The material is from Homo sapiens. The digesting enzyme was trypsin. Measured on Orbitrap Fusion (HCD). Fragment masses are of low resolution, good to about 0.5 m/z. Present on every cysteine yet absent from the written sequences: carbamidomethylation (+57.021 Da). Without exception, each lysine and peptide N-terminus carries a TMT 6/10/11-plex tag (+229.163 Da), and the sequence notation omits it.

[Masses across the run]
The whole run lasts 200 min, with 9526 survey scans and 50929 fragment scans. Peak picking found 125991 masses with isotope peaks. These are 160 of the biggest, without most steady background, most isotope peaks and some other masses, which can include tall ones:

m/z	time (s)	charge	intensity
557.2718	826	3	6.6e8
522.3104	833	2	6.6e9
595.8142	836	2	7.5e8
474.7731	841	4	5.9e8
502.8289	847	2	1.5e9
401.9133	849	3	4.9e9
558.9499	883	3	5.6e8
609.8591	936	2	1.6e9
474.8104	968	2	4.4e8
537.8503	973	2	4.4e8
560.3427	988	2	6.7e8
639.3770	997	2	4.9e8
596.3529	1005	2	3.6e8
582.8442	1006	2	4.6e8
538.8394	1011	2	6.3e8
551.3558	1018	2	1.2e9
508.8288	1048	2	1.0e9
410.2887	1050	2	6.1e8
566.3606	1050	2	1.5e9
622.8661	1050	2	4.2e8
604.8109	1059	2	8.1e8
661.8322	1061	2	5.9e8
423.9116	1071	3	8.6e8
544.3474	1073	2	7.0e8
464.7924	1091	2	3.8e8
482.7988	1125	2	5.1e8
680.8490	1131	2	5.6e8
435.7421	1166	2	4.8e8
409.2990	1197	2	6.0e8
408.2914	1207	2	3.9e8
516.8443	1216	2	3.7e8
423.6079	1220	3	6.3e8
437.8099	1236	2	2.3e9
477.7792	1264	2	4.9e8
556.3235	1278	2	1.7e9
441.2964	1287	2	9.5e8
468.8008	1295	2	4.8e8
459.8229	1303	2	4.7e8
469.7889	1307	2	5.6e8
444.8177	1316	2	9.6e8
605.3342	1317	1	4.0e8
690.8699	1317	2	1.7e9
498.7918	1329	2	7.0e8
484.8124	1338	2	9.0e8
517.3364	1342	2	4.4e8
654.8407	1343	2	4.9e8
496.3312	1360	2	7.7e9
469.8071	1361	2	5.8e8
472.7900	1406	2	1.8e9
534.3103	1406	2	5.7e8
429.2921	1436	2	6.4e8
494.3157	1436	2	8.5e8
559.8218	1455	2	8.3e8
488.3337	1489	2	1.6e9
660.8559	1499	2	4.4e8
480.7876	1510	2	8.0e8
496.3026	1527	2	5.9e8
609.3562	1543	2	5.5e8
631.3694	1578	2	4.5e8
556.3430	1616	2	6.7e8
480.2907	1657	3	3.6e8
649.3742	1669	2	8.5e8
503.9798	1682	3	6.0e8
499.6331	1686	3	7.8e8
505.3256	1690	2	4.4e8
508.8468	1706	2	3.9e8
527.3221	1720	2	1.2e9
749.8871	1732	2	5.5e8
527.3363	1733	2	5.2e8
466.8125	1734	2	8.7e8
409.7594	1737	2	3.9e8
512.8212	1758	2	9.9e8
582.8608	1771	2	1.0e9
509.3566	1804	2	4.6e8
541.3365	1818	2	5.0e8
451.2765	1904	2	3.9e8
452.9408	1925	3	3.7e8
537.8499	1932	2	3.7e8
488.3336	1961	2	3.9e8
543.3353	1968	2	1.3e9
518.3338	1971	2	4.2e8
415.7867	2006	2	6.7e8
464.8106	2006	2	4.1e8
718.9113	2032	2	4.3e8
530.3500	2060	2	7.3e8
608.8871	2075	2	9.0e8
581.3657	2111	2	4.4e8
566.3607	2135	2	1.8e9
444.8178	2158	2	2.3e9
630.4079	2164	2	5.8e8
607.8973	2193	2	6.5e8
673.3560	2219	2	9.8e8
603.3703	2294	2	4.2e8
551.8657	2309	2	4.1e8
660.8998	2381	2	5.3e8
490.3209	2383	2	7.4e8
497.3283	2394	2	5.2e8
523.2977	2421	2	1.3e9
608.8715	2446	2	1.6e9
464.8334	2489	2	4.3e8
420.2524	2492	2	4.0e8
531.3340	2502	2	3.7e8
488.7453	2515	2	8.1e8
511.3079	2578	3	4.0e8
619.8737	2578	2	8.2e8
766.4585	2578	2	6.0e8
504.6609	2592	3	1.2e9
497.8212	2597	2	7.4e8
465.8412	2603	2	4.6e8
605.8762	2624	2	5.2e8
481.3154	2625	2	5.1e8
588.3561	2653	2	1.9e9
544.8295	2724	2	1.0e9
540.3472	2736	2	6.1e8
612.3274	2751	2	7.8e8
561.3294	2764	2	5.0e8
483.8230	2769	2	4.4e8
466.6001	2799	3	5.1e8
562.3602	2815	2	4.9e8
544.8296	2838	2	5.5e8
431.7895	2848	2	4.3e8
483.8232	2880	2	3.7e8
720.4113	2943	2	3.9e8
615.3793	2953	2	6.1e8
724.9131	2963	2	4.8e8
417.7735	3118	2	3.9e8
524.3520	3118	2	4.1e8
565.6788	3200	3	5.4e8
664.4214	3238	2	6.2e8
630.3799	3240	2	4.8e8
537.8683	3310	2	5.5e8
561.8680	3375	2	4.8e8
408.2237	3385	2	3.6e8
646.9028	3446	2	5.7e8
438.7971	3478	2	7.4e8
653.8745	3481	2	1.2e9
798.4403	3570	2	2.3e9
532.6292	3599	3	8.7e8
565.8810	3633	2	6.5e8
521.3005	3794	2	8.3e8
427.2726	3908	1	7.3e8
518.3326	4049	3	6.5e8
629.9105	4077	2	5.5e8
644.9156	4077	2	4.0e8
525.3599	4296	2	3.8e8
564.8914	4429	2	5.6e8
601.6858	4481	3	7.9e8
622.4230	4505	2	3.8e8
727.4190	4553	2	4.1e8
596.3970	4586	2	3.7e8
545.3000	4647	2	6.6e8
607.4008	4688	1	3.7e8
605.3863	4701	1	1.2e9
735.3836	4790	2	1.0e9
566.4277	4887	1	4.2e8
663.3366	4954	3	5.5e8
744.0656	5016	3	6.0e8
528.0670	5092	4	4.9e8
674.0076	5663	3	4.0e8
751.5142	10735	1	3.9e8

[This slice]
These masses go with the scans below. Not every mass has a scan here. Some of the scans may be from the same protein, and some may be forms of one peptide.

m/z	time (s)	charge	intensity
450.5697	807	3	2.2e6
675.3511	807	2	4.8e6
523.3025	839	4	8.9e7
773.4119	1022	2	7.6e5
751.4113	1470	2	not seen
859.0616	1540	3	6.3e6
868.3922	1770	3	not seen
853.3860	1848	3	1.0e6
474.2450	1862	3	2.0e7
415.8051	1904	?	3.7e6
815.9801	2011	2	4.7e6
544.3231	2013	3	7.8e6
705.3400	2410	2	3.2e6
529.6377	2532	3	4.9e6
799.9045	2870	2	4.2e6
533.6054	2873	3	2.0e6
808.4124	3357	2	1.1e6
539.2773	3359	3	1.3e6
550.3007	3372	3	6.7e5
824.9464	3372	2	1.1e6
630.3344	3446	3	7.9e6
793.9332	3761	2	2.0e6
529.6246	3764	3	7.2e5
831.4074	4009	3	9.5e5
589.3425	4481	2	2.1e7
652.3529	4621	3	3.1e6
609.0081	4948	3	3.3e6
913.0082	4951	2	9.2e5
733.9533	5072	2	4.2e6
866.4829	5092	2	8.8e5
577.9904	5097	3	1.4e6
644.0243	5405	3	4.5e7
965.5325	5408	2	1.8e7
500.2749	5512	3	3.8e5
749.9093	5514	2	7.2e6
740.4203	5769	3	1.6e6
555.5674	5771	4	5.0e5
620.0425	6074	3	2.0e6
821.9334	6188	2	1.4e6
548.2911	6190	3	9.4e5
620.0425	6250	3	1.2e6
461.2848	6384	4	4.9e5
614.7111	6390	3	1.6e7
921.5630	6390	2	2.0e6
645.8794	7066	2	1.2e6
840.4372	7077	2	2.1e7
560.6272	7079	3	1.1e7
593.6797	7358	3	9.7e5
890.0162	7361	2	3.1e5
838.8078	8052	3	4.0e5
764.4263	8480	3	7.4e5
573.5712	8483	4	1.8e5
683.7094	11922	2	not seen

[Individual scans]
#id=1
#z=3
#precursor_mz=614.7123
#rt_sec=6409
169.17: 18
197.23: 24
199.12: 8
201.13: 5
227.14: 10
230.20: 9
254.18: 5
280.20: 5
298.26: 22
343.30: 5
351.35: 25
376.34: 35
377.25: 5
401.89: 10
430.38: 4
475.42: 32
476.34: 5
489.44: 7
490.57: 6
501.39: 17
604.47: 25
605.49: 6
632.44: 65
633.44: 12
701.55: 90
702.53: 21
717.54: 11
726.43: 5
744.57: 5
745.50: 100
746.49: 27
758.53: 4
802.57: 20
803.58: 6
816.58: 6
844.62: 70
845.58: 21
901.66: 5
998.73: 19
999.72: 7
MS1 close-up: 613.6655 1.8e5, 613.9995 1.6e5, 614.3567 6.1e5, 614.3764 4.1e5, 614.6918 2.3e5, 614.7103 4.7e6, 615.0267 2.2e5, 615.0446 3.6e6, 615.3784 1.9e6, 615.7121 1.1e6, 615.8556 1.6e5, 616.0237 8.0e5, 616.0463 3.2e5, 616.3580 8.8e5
Explained peaks: 376.34 y1+, 475.42 y2+, 604.47 y3+, 701.55 y4+, 351.35 y4++, 802.57 y5+, 401.89 y5++, 901.66 y6+, 998.73 y7+, 343.30 b1+, 430.38 b2+, 501.39 b3+, 632.44 b4+, 745.50 b5+, 844.62 b6+, 717.54 a5+, 377.25 y1+ M+1, 476.34 y2+ M+1, 605.49 y3+ M+1, 633.44 b4+ M+1, 702.53 y4+ M+1, 746.49 b5+ M+1, 803.58 y5+ M+1, 845.58 b6+ M+1, 999.72 y7+ M+1
Suggested sequence: LSAMLVPVTPEVK
Chance of being right: 99%
Other candidates: none in contention

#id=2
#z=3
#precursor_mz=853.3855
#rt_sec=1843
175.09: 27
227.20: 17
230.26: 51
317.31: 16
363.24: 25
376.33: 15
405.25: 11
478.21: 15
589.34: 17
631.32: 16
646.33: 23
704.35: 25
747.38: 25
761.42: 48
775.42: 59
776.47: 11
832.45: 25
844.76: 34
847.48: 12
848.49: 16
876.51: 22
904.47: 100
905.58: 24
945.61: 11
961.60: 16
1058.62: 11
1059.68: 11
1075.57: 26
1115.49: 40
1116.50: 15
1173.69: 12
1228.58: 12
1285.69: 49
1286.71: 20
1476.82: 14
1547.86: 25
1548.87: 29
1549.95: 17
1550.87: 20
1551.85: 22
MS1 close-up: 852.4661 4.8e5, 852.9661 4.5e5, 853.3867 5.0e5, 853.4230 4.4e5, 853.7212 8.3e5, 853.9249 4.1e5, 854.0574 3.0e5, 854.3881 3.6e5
Explained peaks: 175.09 y1+, 363.24 y3+, 478.21 y4+, 704.35 y6+, 761.42 y7+, 832.45 y8+, 961.60 y9+, 1115.49 y11+, 1228.58 y12+, 1285.69 y13+, 317.31 b1+, 589.34 b5+, 646.33 b6+, 775.42 b7+, 904.47 b8+, 1058.62 b10+, 747.38 a7+, 876.51 a8+, 847.48 p-H2O+++, 776.47 b7+ M+1, 905.58 b8+ M+1, 1116.50 y11+ M+1, 1286.71 y13+ M+1
Suggested sequence: SGGGTGEEPGSQGLN(-nh3)GEAGPEDSTR
Chance of being right: 70%
Other candidates: none of these 30%

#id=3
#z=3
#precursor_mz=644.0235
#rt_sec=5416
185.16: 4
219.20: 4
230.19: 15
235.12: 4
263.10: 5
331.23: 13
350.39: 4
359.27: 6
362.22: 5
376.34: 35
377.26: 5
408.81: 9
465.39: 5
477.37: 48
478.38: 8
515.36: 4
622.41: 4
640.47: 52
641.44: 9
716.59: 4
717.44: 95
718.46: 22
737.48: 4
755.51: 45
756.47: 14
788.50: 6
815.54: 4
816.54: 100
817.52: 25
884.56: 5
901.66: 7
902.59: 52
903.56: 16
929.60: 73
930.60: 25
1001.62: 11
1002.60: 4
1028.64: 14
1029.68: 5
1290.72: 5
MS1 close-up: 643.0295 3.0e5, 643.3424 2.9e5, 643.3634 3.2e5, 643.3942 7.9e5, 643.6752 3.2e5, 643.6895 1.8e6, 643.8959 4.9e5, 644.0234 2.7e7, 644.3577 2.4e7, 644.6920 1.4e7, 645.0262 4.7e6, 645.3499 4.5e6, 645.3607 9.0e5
Explained peaks: 376.34 y1+, 477.37 y2+, 640.47 y3+, 755.51 y4+, 902.59 y5+, 1001.62 y6+, 331.23 b1+, 515.36 b3+, 717.44 b5+, 816.54 b6+, 408.81 b6++, 929.60 b7+, 465.39 b7++, 1028.64 b8+, 1290.72 b10+, 230.19 y2-H2O++, 622.41 y3-H2O+, 737.48 y4-H2O+, 884.56 y5-H2O+, 377.26 y1+ M+1, 478.38 y2+ M+1, 641.44 y3+ M+1, 718.46 b5+ M+1, 756.47 y4+ M+1, 817.52 b6+ M+1, 903.56 y5+ M+1, 930.60 b7+ M+1, 1002.60 y6+ M+1, 1029.68 b8+ M+1
Suggested sequence: TPSSDVLVFDYTK
Chance of being right: 99%
Other candidates: none in contention

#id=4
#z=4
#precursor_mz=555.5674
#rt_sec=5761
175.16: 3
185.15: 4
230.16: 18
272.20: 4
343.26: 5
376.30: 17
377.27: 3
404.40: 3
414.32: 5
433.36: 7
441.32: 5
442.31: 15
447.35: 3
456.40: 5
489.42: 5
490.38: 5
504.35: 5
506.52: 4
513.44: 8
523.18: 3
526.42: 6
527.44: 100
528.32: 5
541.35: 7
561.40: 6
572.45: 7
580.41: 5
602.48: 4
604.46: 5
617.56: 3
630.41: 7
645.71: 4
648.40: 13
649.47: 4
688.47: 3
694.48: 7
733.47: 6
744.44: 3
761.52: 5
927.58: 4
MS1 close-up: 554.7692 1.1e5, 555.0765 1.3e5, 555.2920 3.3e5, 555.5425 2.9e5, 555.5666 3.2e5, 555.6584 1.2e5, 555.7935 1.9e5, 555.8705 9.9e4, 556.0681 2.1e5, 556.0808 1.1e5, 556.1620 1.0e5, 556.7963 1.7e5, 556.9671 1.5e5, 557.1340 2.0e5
Explained peaks: 376.30 y1+, 489.42 y2+, 604.46 y3+, 733.47 y4+, 927.58 y6+, 602.48 y8++, 694.48 y10++, 343.26 b1+, 561.40 b3+, 648.40 b4+, 761.52 b5+, 630.41 b4-H2O+, 377.27 y1+ M+1, 649.47 b4+ M+1
Suggested sequence: IFASIAPSIYGHEDIK
Chance of being right: 99%
Other candidates: none in contention

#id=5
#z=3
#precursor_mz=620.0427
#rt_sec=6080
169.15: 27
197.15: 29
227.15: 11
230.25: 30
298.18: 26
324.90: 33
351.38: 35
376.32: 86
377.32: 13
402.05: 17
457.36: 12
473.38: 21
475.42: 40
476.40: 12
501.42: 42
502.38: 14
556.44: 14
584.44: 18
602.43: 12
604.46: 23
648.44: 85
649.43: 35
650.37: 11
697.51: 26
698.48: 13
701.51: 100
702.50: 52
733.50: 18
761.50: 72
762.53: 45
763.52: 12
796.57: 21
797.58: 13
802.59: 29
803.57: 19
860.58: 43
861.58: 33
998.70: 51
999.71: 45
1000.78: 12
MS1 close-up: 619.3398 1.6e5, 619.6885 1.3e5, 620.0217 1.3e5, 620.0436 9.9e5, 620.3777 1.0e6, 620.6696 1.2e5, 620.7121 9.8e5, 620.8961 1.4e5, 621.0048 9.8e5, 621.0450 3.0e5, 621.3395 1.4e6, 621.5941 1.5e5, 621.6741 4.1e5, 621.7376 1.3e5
Relative to scan 1, the neutral mass is about 15.99 Da heavier. Shared peaks include that scan's y1+, y2+, y3+, y4+, y4++, y5+, y5++ and y7+. Shifted by that mass: that scan's b4+ to 648.44, b5+ to 761.50, b6+ to 860.58.
Explained peaks: 376.32 y1+, 475.42 y2+, 604.46 y3+, 701.51 y4+, 351.38 y4++, 802.59 y5+, 402.05 y5++, 998.70 y7+, 501.42 b3+, 648.44 b4+, 324.90 b4++, 761.50 b5+, 860.58 b6+, 457.36 y2-H2O+, 473.38 a3+, 377.32 y1+ M+1, 476.40 y2+ M+1, 502.38 b3+ M+1, 649.43 b4+ M+1, 702.50 y4+ M+1, 762.53 b5+ M+1, 803.57 y5+ M+1
Suggested sequence: LSAM(ox)LVPVTPEVK
Chance of being right: 99%
Other candidates: none in contention

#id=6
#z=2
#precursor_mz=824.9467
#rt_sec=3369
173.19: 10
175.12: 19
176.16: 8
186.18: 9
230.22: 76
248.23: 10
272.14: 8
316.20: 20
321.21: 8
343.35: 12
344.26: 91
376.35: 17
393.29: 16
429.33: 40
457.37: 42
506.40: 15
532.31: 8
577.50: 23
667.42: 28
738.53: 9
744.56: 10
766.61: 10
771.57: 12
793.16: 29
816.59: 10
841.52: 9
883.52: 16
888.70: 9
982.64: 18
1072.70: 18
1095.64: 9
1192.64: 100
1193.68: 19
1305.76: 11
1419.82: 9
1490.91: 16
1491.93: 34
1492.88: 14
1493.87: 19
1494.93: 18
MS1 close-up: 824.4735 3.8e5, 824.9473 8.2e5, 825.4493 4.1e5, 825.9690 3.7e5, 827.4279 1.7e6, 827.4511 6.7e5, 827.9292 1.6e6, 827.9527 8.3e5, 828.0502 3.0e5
Explained peaks: 175.12 y1+, 883.52 y7+, 1095.64 y9+, 1192.64 y10+, 1305.76 y11+, 344.26 b1+, 457.37 b2+, 766.61 b5+, 982.64 b7+, 321.21 y2-NH3+, 316.20 a1+, 429.33 a2+, 738.53 a5+, 667.42 y5+ or b4+, 1193.68 y10+ M+1
Suggested sequence: NIPLVSETNNYR
Chance of being right: 99%
Other candidates: none in contention

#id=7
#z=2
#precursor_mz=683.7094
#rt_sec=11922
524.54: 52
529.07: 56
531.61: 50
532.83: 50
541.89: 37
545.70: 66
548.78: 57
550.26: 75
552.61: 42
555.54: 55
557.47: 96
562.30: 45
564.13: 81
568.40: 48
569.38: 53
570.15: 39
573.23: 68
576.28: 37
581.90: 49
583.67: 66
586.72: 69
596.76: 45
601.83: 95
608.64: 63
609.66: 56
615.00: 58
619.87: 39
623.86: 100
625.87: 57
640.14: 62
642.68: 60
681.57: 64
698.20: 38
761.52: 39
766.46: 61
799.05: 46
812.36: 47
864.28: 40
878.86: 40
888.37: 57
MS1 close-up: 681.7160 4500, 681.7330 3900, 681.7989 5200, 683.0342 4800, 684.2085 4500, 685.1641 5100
Explained peaks: nothing assigned
Suggested sequence: unidentified

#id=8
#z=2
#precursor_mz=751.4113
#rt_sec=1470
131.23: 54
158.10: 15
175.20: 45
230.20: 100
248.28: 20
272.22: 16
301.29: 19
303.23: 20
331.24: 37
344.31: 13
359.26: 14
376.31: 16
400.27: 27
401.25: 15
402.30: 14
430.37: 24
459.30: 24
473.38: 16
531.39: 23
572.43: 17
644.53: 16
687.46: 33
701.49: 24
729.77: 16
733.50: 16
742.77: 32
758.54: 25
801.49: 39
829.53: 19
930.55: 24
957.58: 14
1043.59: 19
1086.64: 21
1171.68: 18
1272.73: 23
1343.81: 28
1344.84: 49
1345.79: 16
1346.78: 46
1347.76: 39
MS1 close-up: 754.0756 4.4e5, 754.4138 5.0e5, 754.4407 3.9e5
Explained peaks: 175.20 y1+, 801.49 y7+, 930.55 y8+, 1043.59 y9+, 1171.68 y10+, 331.24 b1+, 459.30 b2+, 572.43 b3+, 701.49 b4+, 758.54 b5+, 829.53 b6+, 957.58 b7+, 1086.64 b8+, 158.10 y1-NH3+, 303.23 a1+, 742.77 p-H2O++
Suggested sequence: TQLEGAQEQIR
Chance of being right: 99%
Other candidates: none in contention

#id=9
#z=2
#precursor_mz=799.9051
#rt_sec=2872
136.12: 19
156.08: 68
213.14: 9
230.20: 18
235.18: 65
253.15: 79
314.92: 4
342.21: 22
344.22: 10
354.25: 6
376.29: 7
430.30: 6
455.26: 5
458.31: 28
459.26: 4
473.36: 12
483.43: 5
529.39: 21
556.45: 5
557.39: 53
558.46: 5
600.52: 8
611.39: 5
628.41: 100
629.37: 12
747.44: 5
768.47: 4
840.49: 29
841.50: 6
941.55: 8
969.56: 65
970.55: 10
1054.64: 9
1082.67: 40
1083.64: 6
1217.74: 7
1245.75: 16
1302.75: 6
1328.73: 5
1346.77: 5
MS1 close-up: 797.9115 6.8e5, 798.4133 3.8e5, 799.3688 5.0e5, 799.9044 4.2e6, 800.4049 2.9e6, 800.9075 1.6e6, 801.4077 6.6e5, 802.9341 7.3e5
Explained peaks: 156.08 y1+, 253.15 y2+, 354.25 y3+, 344.22 b1+, 458.31 b2+, 557.39 b3+, 628.41 b4+, 840.49 b6+, 969.56 b7+, 1082.67 b8+, 1245.75 b9+, 1346.77 b10+, 235.18 y2-H2O+, 611.39 b4-NH3+, 1328.73 b10-H2O+, 430.30 a2+, 529.39 a3+, 600.52 a4+, 941.55 a7+, 1054.64 a8+, 1217.74 a9+, 136.12 imm(Y), 459.26 b2+ M+1, 558.46 b3+ M+1, 629.37 b4+ M+1, 841.50 b6+ M+1, 970.55 b7+ M+1, 1083.64 b8+ M+1
Suggested sequence: NNVAPDELYTPH
Chance of being right: 99%
Other candidates: none in contention

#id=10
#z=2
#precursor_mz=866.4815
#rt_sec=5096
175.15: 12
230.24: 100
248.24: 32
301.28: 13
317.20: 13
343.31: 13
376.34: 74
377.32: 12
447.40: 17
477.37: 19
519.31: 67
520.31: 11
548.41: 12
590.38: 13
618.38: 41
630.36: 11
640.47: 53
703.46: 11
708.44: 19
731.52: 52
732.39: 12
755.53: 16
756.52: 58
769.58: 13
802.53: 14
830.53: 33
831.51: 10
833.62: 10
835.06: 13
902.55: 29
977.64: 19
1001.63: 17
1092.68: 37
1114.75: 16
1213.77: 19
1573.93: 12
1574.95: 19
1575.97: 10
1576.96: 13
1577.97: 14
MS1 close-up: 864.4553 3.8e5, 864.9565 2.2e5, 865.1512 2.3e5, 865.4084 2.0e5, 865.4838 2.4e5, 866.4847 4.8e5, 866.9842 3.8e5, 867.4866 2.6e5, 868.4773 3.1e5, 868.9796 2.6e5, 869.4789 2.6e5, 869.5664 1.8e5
Relative to scan 3, the neutral mass is about 198.10 Da lighter. Shared peaks include scan 3's y2+, y3+, y4+, y5+ and y6+. Shifted by that mass: scan 3's b3+ to 317.20 (b1+ here), b5+ to 519.31 (b3+ here), b6+ to 618.38 (b4+ here), b7+ to 731.52 (b5+ here), b8+ to 830.53 (b6+ here).
Explained peaks: 477.37 y2+, 640.47 y3+, 755.53 y4+, 902.55 y5+, 1001.63 y6+, 1114.75 y7+, 1213.77 y8+, 708.44 y10++, 317.20 b1+, 519.31 b3+, 618.38 b4+, 731.52 b5+, 830.53 b6+, 977.64 b7+, 1092.68 b8+, 590.38 a4+, 703.46 a5+, 802.53 a6+, 376.34 y1+ or a2+, 520.31 b3+ M+1, 732.39 b5+ M+1, 831.51 b6+ M+1
Suggested sequence: SSDVLVFDYTK
Chance of being right: 99%
Other candidates: none in contention

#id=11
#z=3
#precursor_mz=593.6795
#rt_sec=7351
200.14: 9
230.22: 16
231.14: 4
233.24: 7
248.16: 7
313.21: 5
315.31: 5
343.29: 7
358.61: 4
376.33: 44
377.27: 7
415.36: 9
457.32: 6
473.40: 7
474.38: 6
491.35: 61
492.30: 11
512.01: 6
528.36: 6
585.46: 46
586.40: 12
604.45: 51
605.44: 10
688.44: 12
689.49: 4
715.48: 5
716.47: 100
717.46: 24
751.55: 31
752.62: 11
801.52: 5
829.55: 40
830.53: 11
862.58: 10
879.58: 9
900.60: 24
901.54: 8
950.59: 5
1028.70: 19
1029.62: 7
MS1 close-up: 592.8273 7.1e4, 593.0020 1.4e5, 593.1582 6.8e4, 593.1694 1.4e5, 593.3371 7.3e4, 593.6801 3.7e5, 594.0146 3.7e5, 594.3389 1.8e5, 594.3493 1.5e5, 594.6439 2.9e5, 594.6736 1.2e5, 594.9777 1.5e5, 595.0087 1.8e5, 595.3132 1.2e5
Explained peaks: 376.33 y1+, 491.35 y2+, 604.45 y3+, 751.55 y4+, 879.58 y5+, 950.59 y6+, 343.29 b1+, 457.32 b2+, 528.36 b3+, 585.46 b4+, 716.47 b5+, 829.55 b6+, 415.36 b6++, 900.60 b7+, 1028.70 b8+, 473.40 y2-H2O+, 862.58 y5-NH3+, 315.31 a1+, 688.44 a5+, 377.27 y1+ M+1, 492.30 y2+ M+1, 605.44 y3+ M+1, 717.46 b5+ M+1, 752.62 y4+ M+1, 830.53 b6+ M+1, 901.54 b7+ M+1, 1029.62 b8+ M+1
Suggested sequence: INAGMLAQFIDK
Chance of being right: 99%
Other candidates: none in contention

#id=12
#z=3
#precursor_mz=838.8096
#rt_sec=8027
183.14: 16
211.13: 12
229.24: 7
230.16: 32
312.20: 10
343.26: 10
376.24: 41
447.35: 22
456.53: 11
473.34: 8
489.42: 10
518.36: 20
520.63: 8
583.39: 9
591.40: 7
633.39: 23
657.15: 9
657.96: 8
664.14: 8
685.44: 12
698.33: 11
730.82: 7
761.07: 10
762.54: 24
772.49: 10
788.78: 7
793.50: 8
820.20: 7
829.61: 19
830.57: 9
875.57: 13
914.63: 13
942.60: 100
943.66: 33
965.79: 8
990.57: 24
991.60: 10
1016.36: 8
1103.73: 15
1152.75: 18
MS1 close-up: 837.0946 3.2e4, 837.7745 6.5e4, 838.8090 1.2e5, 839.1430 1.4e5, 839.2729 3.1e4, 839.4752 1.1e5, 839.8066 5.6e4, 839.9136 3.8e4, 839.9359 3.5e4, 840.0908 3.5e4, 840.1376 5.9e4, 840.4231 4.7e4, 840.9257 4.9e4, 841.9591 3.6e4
Explained peaks: 376.24 y1+, 447.35 y2+, 518.36 y3+, 633.39 y4+, 762.54 y5+, 875.57 y6+, 990.57 y7+, 1103.73 y8+, 343.26 b1+, 456.53 b2+, 685.44 b4+, 772.49 b5+, 829.61 b6+, 942.60 b7+, 1152.75 b9+, 914.63 a7+, 830.57 b6+ M+1, 943.66 b7+ M+1, 991.60 y7+ M+1
Suggested sequence: ILNN(deam)SGLPITSAIDLEDAAK
Chance of being right: 60%
Other candidates: ILN(deam)NSGLPITSAIDLEDAAK 40%

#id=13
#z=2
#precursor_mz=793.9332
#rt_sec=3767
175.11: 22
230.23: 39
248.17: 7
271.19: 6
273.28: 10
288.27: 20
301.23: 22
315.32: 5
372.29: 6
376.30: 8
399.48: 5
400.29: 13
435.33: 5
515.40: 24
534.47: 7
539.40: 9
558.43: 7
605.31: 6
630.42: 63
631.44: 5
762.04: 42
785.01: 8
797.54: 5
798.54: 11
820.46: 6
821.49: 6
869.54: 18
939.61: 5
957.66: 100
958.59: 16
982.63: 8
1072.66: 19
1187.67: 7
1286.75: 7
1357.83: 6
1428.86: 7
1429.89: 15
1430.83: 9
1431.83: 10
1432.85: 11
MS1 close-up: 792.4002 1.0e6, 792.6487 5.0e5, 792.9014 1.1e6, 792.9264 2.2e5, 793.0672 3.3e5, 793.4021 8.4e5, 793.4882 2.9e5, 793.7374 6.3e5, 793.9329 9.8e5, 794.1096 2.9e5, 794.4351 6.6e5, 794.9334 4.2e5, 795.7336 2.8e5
Explained peaks: 175.11 y1+, 288.27 y2+, 605.31 y5+, 957.66 y9+, 1072.66 y10+, 1187.67 y11+, 1286.75 y12+, 301.23 b1+, 515.40 b3+, 630.42 b4+, 798.54 b6+, 869.54 b7+, 982.63 b8+, 271.19 y2-NH3+, 939.61 y9-H2O+, 273.28 a1+, 372.29 a2+, 400.29 b2+ or y3-NH3+, 785.01 p-H2O++, 631.44 b4+ M+1, 958.59 y9+ M+1
Suggested sequence: AVDDPAAITSEIR
Chance of being right: 99%
Other candidates: none in contention

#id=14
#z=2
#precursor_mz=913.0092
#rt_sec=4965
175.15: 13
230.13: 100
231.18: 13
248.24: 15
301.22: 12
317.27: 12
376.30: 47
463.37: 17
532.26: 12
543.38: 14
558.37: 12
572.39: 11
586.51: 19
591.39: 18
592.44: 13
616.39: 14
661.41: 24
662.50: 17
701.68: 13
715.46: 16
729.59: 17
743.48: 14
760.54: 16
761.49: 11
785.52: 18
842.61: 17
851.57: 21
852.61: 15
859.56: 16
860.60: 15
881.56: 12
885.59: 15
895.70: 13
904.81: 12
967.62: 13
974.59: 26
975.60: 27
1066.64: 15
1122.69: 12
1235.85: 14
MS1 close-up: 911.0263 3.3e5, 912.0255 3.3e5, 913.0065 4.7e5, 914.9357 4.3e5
Explained peaks: 463.37 y2+, 591.39 y3+, 851.57 y5+, 317.27 b1+, 532.26 b3+, 661.41 b4+, 760.54 b5+, 859.56 b6+, 974.59 b7+, 743.48 b5-NH3+, 376.30 y1+ or a2+
Suggested sequence: SSQEVVDFIQSK
Chance of being right: 99%
Other candidates: none in contention

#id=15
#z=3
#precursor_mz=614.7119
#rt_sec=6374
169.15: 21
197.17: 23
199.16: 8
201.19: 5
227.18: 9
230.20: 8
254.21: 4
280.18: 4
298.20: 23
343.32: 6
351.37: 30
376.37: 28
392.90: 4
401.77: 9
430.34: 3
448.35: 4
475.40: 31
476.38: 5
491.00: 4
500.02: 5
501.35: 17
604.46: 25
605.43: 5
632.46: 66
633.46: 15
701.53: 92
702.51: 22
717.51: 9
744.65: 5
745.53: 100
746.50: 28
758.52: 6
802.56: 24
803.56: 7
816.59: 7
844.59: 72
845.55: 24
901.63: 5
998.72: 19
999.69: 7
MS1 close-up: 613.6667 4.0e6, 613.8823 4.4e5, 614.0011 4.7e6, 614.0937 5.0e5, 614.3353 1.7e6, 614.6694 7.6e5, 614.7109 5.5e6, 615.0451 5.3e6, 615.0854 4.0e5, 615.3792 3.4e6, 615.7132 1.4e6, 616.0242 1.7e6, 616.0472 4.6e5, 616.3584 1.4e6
Same precursor as scan 1. Shared peaks include that scan's y2+, y3+, y4+, y4++, y5+, y5++, y6+ and y7+.
Explained peaks: 376.37 y1+, 475.40 y2+, 604.46 y3+, 701.53 y4+, 351.37 y4++, 802.56 y5+, 401.77 y5++, 901.63 y6+, 998.72 y7+, 500.02 y7++, 343.32 b1+, 430.34 b2+, 501.35 b3+, 632.46 b4+, 745.53 b5+, 844.59 b6+, 491.00 y7-H2O++, 717.51 a5+, 476.38 y2+ M+1, 605.43 y3+ M+1, 633.46 b4+ M+1, 702.51 y4+ M+1, 746.50 b5+ M+1, 803.56 y5+ M+1, 845.55 b6+ M+1, 999.69 y7+ M+1
Suggested sequence: LSAMLVPVTPEVK
Chance of being right: 99%
Other candidates: none in contention

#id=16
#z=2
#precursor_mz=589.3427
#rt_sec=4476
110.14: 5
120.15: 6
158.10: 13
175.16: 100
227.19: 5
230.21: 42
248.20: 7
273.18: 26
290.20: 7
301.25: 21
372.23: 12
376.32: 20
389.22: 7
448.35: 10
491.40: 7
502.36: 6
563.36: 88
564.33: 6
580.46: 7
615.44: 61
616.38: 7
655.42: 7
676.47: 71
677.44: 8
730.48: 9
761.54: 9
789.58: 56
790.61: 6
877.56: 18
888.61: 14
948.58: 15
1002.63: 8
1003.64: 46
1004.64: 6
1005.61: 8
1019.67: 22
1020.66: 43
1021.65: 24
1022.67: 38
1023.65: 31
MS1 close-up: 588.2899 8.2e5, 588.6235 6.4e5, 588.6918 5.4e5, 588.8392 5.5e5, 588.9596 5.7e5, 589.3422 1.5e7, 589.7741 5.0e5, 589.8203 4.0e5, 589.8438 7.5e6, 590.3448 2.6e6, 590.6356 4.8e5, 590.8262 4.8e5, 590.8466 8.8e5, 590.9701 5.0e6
Explained peaks: 175.16 y1+, 290.20 y2+, 389.22 y3+, 502.36 y4+, 615.44 y5+, 730.48 y6+, 877.56 y7+, 301.25 b1+, 448.35 b2+, 563.36 b3+, 676.47 b4+, 789.58 b5+, 888.61 b6+, 1003.64 b7+, 158.10 y1-NH3+, 372.23 y3-NH3+, 761.54 a5+, 273.18 y2-NH3+ or a1+, 580.46 p-H2O++, 120.15 imm(F), 564.33 b3+ M+1, 616.38 y5+ M+1, 677.44 b4+ M+1, 790.61 b5+ M+1, 1004.64 b7+ M+1
Suggested sequence: AFDLIVDR
Chance of being right: 99%
Other candidates: none in contention

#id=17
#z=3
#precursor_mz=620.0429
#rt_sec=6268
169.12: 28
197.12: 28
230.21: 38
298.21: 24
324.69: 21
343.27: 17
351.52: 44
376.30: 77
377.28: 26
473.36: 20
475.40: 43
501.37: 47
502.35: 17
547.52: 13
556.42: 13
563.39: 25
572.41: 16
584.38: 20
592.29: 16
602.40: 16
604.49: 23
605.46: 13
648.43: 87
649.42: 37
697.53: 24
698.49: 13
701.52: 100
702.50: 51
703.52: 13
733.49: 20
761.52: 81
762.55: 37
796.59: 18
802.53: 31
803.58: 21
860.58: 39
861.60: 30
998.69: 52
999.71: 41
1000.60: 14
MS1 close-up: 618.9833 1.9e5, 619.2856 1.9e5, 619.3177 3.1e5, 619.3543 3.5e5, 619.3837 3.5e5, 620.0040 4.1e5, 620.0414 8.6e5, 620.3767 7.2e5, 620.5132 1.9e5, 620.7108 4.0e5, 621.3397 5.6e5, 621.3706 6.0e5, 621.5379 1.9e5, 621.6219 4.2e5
Same precursor as scan 5, but 3 min later. The peaks in common include scan 5's b6+, y1+, y2+, y3+, y4+, y4++, y5+ and y7+.
Explained peaks: 376.30 y1+, 475.40 y2+, 604.49 y3+, 701.52 y4+, 351.52 y4++, 802.53 y5+, 998.69 y7+, 343.27 b1+, 501.37 b3+, 648.43 b4+, 761.52 b5+, 860.58 b6+, 473.36 a3+, 377.28 y1+ M+1, 502.35 b3+ M+1, 649.42 b4+ M+1, 702.50 y4+ M+1, 762.55 b5+ M+1, 999.71 y7+ M+1
Suggested sequence: LSAM(ox)LVPVTPEVK
Chance of being right: 99%
Other candidates: none in contention

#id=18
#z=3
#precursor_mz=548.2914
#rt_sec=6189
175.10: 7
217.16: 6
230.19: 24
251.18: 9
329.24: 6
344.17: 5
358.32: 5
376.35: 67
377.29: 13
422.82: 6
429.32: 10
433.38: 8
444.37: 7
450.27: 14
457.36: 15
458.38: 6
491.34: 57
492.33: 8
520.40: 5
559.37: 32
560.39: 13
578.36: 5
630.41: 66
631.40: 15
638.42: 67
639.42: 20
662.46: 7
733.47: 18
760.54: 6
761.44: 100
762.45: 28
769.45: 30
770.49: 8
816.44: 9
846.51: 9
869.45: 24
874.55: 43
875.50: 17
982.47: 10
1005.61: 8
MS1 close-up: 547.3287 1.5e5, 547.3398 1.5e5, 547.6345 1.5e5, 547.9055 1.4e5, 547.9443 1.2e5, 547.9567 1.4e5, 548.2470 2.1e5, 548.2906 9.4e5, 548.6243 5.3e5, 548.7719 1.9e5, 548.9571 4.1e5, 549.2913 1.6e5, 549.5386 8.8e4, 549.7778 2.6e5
Explained peaks: 376.35 y1+, 491.34 y2+, 638.42 y3+, 769.45 y4+, 329.24 b1+, 444.37 b2+, 559.37 b3+, 630.41 b4+, 761.44 b5+, 874.55 b6+, 1005.61 b7+, 358.32 y1-H2O+, 733.47 a5+, 846.51 a6+, 377.29 y1+ M+1, 492.33 y2+ M+1, 560.39 b3+ M+1, 631.40 b4+ M+1, 639.42 y3+ M+1, 762.45 b5+ M+1, 770.49 y4+ M+1, 875.50 b6+ M+1
Suggested sequence: VDDAMLMFDK
Chance of being right: 99%
Other candidates: none in contention

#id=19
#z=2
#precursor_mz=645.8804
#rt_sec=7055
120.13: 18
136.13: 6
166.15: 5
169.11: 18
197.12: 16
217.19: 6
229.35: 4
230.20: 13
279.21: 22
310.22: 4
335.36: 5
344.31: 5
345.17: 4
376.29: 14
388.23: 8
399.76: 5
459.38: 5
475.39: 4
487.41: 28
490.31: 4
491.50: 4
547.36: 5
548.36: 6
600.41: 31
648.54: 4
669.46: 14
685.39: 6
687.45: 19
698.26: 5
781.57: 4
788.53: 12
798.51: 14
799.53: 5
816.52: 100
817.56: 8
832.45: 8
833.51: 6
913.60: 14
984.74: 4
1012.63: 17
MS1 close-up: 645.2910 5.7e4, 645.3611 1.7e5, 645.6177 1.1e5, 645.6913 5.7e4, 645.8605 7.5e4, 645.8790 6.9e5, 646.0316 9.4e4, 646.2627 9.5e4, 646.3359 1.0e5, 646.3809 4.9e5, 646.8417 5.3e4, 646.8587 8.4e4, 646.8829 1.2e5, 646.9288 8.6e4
Explained peaks: 166.15 y1+, 279.21 y2+, 475.39 y4+, 388.23 b2+, 487.41 b3+, 600.41 b4+, 687.45 b5+, 816.52 b6+, 913.60 b7+, 1012.63 b8+, 669.46 b5-H2O+, 798.51 b6-H2O+, 459.38 a3+, 788.53 a6+, 120.13 imm(F), 799.53 b6-H2O+ M+1, 817.56 b6+ M+1
Suggested sequence: SAVLSEPVLF
Chance of being right: 99%
Other candidates: none in contention

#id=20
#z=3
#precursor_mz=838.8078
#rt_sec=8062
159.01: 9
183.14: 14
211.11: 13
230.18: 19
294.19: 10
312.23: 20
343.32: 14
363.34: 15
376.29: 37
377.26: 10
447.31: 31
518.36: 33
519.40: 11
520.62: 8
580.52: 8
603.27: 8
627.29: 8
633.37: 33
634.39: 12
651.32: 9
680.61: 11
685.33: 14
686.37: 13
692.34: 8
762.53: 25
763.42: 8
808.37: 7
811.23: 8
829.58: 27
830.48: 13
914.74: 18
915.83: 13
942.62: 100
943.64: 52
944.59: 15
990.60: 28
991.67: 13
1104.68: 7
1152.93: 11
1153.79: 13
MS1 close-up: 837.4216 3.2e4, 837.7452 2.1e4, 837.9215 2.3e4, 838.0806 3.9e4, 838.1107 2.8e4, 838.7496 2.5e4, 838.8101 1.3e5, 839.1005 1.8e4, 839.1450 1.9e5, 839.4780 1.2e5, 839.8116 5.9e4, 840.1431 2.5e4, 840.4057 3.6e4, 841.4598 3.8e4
Explained peaks: 376.29 y1+, 447.31 y2+, 518.36 y3+, 633.37 y4+, 762.53 y5+, 990.60 y7+, 343.32 b1+, 685.33 b4+, 829.58 b6+, 942.62 b7+, 627.29 b10++, 377.26 y1+ M+1, 519.40 y3+ M+1, 634.39 y4+ M+1, 763.42 y5+ M+1, 830.48 b6+ M+1, 943.64 b7+ M+1, 991.67 y7+ M+1
Suggested sequence: ILNN(deam)SGLPITSAIDLEDAAK
Chance of being right: 60%
Other candidates: ILN(deam)NSGLPITSAIDLEDAAK 35%

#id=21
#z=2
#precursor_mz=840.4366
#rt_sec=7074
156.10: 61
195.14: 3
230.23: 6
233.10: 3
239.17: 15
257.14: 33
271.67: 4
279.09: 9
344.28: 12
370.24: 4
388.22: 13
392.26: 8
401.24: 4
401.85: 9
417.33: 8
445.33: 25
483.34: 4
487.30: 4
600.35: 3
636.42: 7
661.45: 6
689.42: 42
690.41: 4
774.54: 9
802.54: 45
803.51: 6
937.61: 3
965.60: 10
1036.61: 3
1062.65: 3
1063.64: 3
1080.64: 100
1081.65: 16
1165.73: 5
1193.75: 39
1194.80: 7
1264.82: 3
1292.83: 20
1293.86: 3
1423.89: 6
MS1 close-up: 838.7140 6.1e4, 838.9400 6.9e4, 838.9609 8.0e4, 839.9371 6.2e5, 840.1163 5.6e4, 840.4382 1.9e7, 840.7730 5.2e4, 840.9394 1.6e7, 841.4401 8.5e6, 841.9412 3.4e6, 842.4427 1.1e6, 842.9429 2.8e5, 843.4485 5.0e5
Explained peaks: 156.10 y1+, 257.14 y2+, 388.22 y3+, 487.30 y4+, 600.35 y5+, 344.28 b1+, 445.33 b2+, 689.42 b4+, 802.54 b5+, 965.60 b6+, 1080.64 b7+, 1193.75 b8+, 1292.83 b9+, 1423.89 b10+, 239.17 y2-H2O+, 370.24 y3-H2O+, 1062.65 b7-H2O+, 1063.64 b7-NH3+, 417.33 a2+, 661.45 a4+, 774.54 a5+, 937.61 a6+, 1165.73 a8+, 1264.82 a9+, 690.41 b4+ M+1, 803.51 b5+ M+1, 1081.65 b7+ M+1, 1194.80 b8+ M+1, 1293.86 b9+ M+1
Suggested sequence: NTPFLYDLVMTH
Chance of being right: 99%
Other candidates: none in contention

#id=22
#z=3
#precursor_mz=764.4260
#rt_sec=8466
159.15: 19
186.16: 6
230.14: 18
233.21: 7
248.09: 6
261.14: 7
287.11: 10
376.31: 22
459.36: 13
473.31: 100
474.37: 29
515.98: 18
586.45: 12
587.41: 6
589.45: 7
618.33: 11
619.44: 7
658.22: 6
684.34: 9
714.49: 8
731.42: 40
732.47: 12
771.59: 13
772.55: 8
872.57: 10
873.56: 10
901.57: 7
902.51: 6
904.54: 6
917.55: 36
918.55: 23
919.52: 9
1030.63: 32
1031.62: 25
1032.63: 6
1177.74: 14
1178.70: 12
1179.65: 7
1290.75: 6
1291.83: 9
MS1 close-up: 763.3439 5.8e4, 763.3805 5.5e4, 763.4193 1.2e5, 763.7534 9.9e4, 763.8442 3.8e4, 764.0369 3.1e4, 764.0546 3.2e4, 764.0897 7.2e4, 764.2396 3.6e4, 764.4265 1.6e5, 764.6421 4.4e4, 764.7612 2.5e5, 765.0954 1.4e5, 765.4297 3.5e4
Explained peaks: 376.31 y1+, 473.31 y2+, 586.45 y3+, 714.49 y4+, 771.59 y5+, 872.57 y6+, 618.33 b3+, 731.42 b4+, 917.55 b5+, 459.36 b5++, 1030.63 b6+, 515.98 b6++, 1177.74 b7+, 589.45 b7++, 1290.75 b8+, 159.15 imm(W), 474.37 y2+ M+1, 587.41 y3+ M+1, 732.47 b4+ M+1, 772.55 y5+ M+1, 918.55 b5+ M+1, 1031.62 b6+ M+1, 1178.70 b7+ M+1
Suggested sequence: CNNLWLFLETGQLPK
Chance of being right: 99%
Other candidates: none in contention

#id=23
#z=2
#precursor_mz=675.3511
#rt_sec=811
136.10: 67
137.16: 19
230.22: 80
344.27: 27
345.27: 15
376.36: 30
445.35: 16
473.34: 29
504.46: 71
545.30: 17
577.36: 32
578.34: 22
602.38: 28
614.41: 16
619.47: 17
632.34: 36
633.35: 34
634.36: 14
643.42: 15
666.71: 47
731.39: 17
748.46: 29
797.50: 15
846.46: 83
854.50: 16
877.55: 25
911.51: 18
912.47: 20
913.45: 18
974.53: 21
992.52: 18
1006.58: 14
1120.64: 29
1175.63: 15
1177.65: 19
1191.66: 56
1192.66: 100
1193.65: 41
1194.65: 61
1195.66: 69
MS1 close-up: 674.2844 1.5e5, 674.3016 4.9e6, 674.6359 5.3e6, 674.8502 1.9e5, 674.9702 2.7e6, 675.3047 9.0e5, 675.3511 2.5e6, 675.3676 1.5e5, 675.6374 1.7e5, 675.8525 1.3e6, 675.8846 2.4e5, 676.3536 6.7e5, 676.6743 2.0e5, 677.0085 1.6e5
Explained peaks: 376.36 y1+, 504.46 y2+, 619.47 y3+, 748.46 y4+, 877.55 y5+, 1006.58 y6+, 344.27 b1+, 473.34 b2+, 602.38 b3+, 731.39 b4+, 846.46 b5+, 974.53 b6+, 445.35 a2+, 666.71 p-H2O++
Suggested sequence: NEEEDQK
Chance of being right: 90%
Other candidates: none in contention

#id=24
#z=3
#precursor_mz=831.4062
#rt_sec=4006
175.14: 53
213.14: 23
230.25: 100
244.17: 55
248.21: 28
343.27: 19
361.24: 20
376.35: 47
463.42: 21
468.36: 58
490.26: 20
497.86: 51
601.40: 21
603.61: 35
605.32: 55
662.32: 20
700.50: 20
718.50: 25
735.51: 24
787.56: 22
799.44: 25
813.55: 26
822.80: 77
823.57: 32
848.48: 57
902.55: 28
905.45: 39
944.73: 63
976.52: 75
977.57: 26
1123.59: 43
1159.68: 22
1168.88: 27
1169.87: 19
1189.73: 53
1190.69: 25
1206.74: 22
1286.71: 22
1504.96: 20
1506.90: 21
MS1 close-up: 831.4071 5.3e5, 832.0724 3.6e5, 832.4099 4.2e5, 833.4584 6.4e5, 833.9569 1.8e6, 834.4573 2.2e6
Explained peaks: 175.14 y1+, 468.36 y4+, 497.86 y8++, 1206.74 y10+, 603.61 y10++, 822.80 y14++, 944.73 y17++, 361.24 b1+, 490.26 b2+, 605.32 b3+, 662.32 b4+, 848.48 b6+, 905.45 b7+, 976.52 b8+, 1123.59 b9+, 1286.71 b10+, 1159.68 b19++, 735.51 y6-NH3+, 1189.73 y10-NH3+, 1190.69 y10-NH3+ M+1
Suggested sequence: MEDGADGAFYPDEIQRPPVR
Chance of being right: 99%
Other candidates: none in contention

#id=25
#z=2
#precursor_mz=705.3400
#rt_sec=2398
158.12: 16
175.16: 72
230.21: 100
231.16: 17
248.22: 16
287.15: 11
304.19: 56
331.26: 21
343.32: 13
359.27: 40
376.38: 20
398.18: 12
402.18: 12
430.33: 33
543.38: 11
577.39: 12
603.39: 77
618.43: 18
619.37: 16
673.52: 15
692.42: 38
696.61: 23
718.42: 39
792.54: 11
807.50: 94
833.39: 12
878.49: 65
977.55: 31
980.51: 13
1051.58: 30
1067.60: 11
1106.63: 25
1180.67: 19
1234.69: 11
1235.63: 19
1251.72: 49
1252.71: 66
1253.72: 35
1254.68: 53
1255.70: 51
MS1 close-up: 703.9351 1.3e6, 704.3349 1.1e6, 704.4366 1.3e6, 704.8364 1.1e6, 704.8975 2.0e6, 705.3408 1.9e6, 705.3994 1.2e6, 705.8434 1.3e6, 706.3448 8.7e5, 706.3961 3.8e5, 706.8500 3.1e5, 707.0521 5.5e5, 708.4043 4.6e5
Explained peaks: 175.16 y1+, 304.19 y2+, 603.39 y5+, 718.42 y6+, 833.39 y7+, 980.51 y8+, 1051.58 y9+, 359.27 b1+, 430.33 b2+, 577.39 b3+, 692.42 b4+, 807.50 b5+, 878.49 b6+, 977.55 b7+, 1106.63 b8+, 1235.63 b9+, 158.12 y1-NH3+, 287.15 y2-NH3+, 331.26 a1+, 402.18 a2+, 696.61 p-H2O++
Suggested sequence: EAFDDAVEER
Chance of being right: 99%
Other candidates: none in contention

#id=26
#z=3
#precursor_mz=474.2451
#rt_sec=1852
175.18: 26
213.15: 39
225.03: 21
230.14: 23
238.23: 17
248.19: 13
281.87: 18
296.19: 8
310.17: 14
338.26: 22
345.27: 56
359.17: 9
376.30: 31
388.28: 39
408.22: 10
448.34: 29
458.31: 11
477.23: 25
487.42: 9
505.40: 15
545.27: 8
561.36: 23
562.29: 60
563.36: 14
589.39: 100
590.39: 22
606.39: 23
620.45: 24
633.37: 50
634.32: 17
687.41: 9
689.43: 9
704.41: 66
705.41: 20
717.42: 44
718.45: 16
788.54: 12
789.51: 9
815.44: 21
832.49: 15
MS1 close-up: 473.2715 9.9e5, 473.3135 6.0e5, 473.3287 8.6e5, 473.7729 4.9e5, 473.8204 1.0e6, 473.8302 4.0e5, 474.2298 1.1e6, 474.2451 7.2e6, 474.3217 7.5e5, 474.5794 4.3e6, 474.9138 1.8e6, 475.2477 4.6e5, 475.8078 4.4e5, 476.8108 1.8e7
Explained peaks: 175.18 y1+, 338.26 y2+, 238.23 y3++, 562.29 y4+, 281.87 y4++, 633.37 y5+, 704.41 y6+, 832.49 y7+, 345.27 b1+, 589.39 b3+, 717.42 b4+, 788.54 b5+, 545.27 y4-NH3+, 687.41 y6-NH3+, 815.44 y7-NH3+, 448.34 a2+, 561.36 a3+, 689.43 a4+, 458.31 b2-H2O+ or y3-NH3+, 563.36 y4+ M+1, 590.39 b3+ M+1, 634.32 y5+ M+1, 705.41 y6+ M+1, 718.45 b4+ M+1
Suggested sequence: DMLQAASHYR
Chance of being right: 99%
Other candidates: none in contention

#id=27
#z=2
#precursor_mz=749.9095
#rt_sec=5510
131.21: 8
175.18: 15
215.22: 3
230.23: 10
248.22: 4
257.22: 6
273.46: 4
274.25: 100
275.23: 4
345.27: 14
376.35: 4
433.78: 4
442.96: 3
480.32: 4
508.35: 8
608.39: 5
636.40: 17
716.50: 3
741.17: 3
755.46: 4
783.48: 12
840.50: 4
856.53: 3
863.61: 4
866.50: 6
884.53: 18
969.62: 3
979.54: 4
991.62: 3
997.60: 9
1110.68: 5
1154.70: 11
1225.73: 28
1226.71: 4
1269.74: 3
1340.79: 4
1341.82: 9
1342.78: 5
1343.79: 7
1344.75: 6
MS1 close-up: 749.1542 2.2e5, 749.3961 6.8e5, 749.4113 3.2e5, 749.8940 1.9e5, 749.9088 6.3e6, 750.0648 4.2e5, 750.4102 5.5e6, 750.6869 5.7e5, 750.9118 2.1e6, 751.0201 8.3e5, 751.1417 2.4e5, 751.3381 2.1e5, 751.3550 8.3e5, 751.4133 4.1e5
Explained peaks: 175.18 y1+, 274.25 y2+, 716.50 y6+, 863.61 y7+, 991.62 y8+, 1154.70 y9+, 345.27 b1+, 508.35 b2+, 636.40 b3+, 783.48 b4+, 884.53 b5+, 997.60 b6+, 1110.68 b7+, 1225.73 b8+, 257.22 y2-NH3+, 866.50 b5-H2O+, 979.54 b6-H2O+, 480.32 a2+, 608.39 a3+, 755.46 a4+, 856.53 a5+, 969.62 a6+, 741.17 p-H2O++, 1226.71 b8+ M+1
Suggested sequence: DYQFTILDVR
Chance of being right: 99%
Other candidates: none in contention

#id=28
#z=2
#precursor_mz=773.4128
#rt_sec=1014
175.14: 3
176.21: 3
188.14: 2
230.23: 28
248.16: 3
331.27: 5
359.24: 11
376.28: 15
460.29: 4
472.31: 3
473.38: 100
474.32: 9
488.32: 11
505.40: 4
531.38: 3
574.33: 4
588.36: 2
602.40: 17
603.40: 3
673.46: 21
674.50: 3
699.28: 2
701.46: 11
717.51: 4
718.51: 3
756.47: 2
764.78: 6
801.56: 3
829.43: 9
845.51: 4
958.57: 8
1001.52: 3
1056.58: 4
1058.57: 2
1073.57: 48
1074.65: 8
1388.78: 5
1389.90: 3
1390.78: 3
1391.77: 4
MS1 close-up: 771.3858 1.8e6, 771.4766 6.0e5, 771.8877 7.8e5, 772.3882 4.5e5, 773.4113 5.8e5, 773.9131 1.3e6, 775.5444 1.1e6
Explained peaks: 376.28 y1+, 473.38 y2+, 588.36 y3+, 717.51 y4+, 845.51 y5+, 1058.57 y7+, 359.24 b1+, 488.32 b2+, 602.40 b3+, 701.46 b4+, 829.43 b5+, 958.57 b6+, 1073.57 b7+, 1056.58 b7-NH3+, 331.27 a1+, 460.29 a2+, 574.33 a3+, 673.46 a4+, 801.56 a5+, 474.32 y2+ M+1, 603.40 b3+ M+1, 718.51 y4+ M+1, 1074.65 b7+ M+1
Suggested sequence: EENVQEDPK
Chance of being right: 99%
Other candidates: none in contention

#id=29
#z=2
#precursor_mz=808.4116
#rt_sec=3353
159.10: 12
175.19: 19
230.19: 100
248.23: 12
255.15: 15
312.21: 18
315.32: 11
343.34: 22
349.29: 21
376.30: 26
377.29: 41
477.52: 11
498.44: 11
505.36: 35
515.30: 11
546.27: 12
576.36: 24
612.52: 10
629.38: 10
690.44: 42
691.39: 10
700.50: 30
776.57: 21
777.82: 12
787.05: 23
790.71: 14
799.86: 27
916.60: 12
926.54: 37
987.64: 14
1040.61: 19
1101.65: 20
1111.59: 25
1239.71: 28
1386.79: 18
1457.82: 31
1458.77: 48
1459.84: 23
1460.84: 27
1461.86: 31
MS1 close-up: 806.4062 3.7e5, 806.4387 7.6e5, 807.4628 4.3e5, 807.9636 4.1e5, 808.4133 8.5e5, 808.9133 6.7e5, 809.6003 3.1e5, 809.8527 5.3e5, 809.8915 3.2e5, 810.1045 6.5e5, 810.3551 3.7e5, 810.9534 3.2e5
Explained peaks: 175.19 y1+, 515.30 y4+, 629.38 y5+, 700.50 y6+, 926.54 y8+, 1040.61 y9+, 1111.59 y10+, 1239.71 y11+, 377.29 b1+, 505.36 b2+, 576.36 b3+, 690.44 b4+, 916.60 b6+, 987.64 b7+, 1101.65 b8+, 255.15 y2-NH3+, 312.21 y3-NH3+, 349.29 a1+, 159.10 imm(W), 691.39 b4+ M+1
Suggested sequence: FQANPEANWGPR
Chance of being right: 99%
Other candidates: none in contention

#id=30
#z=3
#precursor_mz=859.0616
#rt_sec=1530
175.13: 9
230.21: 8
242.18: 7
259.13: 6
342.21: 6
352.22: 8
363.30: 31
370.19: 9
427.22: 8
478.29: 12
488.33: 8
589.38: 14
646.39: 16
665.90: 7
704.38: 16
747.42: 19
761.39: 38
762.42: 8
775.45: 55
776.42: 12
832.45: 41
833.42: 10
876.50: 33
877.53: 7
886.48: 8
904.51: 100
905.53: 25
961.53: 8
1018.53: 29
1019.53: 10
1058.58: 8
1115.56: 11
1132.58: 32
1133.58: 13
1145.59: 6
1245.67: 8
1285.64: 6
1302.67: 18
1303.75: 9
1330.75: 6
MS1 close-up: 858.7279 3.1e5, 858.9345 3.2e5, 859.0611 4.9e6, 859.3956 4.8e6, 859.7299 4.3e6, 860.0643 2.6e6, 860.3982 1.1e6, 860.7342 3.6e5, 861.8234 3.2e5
Explained peaks: 175.13 y1+, 363.30 y3+, 478.29 y4+, 704.38 y6+, 761.39 y7+, 832.45 y8+, 961.53 y9+, 1018.53 y10+, 1132.58 y11+, 1245.67 y12+, 1302.67 y13+, 488.33 b4+, 589.38 b5+, 646.39 b6+, 775.45 b7+, 904.51 b8+, 1058.58 b10+, 1145.59 b11+, 1330.75 b13+, 665.90 b13++, 259.13 y2-NH3+, 1115.56 y11-NH3+, 1285.64 y13-NH3+, 886.48 b8-H2O+, 747.42 a7+, 876.50 a8+, 762.42 y7+ M+1, 776.42 b7+ M+1, 833.42 y8+ M+1, 905.53 b8+ M+1, 1019.53 y10+ M+1, 1133.58 y11+ M+1, 1303.75 y13+ M+1
Suggested sequence: SGGGTGEEPGSQGLNGEAGPEDSTR
Chance of being right: 99%
Other candidates: none in contention

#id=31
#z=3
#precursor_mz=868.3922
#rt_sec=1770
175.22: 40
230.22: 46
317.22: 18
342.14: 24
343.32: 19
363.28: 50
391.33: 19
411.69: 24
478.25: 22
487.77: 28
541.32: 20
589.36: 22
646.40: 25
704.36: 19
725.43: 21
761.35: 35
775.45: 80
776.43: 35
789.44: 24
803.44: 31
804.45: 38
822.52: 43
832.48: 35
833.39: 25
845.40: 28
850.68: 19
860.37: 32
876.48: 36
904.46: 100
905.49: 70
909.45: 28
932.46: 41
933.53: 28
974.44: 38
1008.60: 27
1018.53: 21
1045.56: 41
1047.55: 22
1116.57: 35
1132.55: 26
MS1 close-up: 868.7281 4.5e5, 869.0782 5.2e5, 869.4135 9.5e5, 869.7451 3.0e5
Explained peaks: nothing assigned
Suggested sequence: unidentified

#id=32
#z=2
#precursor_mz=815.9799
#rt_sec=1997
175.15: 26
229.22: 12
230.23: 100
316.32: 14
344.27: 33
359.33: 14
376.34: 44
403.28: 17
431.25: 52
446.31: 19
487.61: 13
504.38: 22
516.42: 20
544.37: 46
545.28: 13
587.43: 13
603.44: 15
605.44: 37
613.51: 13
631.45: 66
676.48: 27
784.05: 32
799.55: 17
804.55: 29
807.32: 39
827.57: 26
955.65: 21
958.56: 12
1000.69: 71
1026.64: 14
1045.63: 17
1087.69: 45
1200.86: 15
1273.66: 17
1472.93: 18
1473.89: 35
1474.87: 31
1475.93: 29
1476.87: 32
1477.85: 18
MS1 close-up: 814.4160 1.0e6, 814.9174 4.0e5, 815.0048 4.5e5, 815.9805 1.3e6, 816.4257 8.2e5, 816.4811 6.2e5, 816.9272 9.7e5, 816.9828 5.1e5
Explained peaks: 376.34 y1+, 504.38 y2+, 605.44 y3+, 676.48 y4+, 804.55 y5+, 1000.69 y7+, 1087.69 y8+, 1200.86 y9+, 344.27 b1+, 431.25 b2+, 544.37 b3+, 631.45 b4+, 827.57 b6+, 955.65 b7+, 1026.64 b8+, 359.33 y1-NH3+, 587.43 y3-H2O+, 613.51 b4-H2O+, 316.32 a1+, 403.28 a2+, 516.42 a3+, 603.44 a4+, 799.55 a6+, 807.32 p-H2O++, 545.28 b3+ M+1
Suggested sequence: NSLSPVQATQK
Chance of being right: 99%
Other candidates: none in contention

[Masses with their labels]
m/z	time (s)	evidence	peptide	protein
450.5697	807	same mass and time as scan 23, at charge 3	NEEEDQK	HMGN5
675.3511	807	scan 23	NEEEDQK	HMGN5
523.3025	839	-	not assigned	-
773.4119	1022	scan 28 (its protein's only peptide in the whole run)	EENVQEDPK	ZFC3H1 (rests on one peptide)
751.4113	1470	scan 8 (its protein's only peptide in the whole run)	TQLEGAQEQIR	CRACR2B (rests on one peptide)
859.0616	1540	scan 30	SGGGTGEEPGSQGLNGEAGPEDSTR	PPM1G
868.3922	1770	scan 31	not assigned	-
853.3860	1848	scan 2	SGGGTGEEPGSQGLN(-nh3)GEAGPEDSTR (uncertain)	PPM1G, if the peptide is right
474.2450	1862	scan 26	DMLQAASHYR	NUP133
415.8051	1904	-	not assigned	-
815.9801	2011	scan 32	NSLSPVQATQK	LAD1
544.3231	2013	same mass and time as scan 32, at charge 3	NSLSPVQATQK	LAD1
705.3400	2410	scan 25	EAFDDAVEER	a variant or close relative of RBBP4
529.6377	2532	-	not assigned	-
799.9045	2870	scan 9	NNVAPDELYTPH	LSS
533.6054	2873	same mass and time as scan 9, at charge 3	NNVAPDELYTPH	LSS
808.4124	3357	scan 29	FQANPEANWGPR	TRMT1
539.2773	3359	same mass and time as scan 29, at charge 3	FQANPEANWGPR	TRMT1
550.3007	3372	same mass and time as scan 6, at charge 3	NIPLVSETNNYR	KBTBD6
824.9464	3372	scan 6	NIPLVSETNNYR	KBTBD6
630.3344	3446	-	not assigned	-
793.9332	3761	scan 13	AVDDPAAITSEIR	UFL1
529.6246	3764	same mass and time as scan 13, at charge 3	AVDDPAAITSEIR	UFL1
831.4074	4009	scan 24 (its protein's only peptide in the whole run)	MEDGADGAFYPDEIQRPPVR	TAX1BP1 (rests on one peptide)
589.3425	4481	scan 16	AFDLIVDR	NDUFB10
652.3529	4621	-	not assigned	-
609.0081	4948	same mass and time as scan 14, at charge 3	SSQEVVDFIQSK	PPM1G
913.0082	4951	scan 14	SSQEVVDFIQSK	PPM1G
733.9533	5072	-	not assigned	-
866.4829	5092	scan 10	SSDVLVFDYTK	RBBP4 (or a close relative)
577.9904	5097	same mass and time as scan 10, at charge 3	SSDVLVFDYTK	RBBP4 (or a close relative)
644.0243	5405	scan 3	TPSSDVLVFDYTK	RBBP4 (or a close relative)
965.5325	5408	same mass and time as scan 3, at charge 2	TPSSDVLVFDYTK	RBBP4 (or a close relative)
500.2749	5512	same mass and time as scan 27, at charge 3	DYQFTILDVR	HCCS
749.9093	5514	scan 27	DYQFTILDVR	HCCS
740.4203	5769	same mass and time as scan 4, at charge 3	IFASIAPSIYGHEDIK	MCM2
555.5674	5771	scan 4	IFASIAPSIYGHEDIK	MCM2
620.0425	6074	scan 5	LSAM(ox)LVPVTPEVK	HMGN5
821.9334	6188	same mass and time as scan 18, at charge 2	VDDAMLMFDK	MSI1
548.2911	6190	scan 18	VDDAMLMFDK	MSI1
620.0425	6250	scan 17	LSAM(ox)LVPVTPEVK	HMGN5
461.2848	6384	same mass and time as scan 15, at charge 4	LSAMLVPVTPEVK	HMGN5
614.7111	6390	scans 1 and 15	LSAMLVPVTPEVK	HMGN5
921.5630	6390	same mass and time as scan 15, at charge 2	LSAMLVPVTPEVK	HMGN5
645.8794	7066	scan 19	SAVLSEPVLF	FAHD1
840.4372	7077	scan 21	NTPFLYDLVMTH	RBBP4 (or a close relative)
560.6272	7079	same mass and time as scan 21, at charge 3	NTPFLYDLVMTH	RBBP4 (or a close relative)
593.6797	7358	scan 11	INAGMLAQFIDK	RPA3
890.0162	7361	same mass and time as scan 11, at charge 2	INAGMLAQFIDK	RPA3
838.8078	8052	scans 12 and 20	ILNN(deam)SGLPITSAIDLEDAAK (site uncertain)	SUCLG2
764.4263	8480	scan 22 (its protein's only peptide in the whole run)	CNNLWLFLETGQLPK	TMEM141 (rests on one peptide)
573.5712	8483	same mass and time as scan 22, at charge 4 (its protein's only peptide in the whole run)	CNNLWLFLETGQLPK	TMEM141 (rests on one peptide)
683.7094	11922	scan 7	not assigned	-

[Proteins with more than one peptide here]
- Scans 1, 5, 15, 17 and 23: 2 peptides of High mobility group nucleosome-binding domain-containing protein 5 (HMGN5, P82970). These scans cover residues 23-35 and 125-131 of its 282 residues.
- Scans 3, 10, 21 and 25: 4 peptides of Histone-binding protein RBBP4 (RBBP4, Q09028) or of its close relatives.
- Scans 14 and 30: 2 peptides of Protein phosphatase 1G (PPM1G, O15355). These scans cover residues 173-197 and 448-459 of its 546 residues. Scan 2 may belong here too.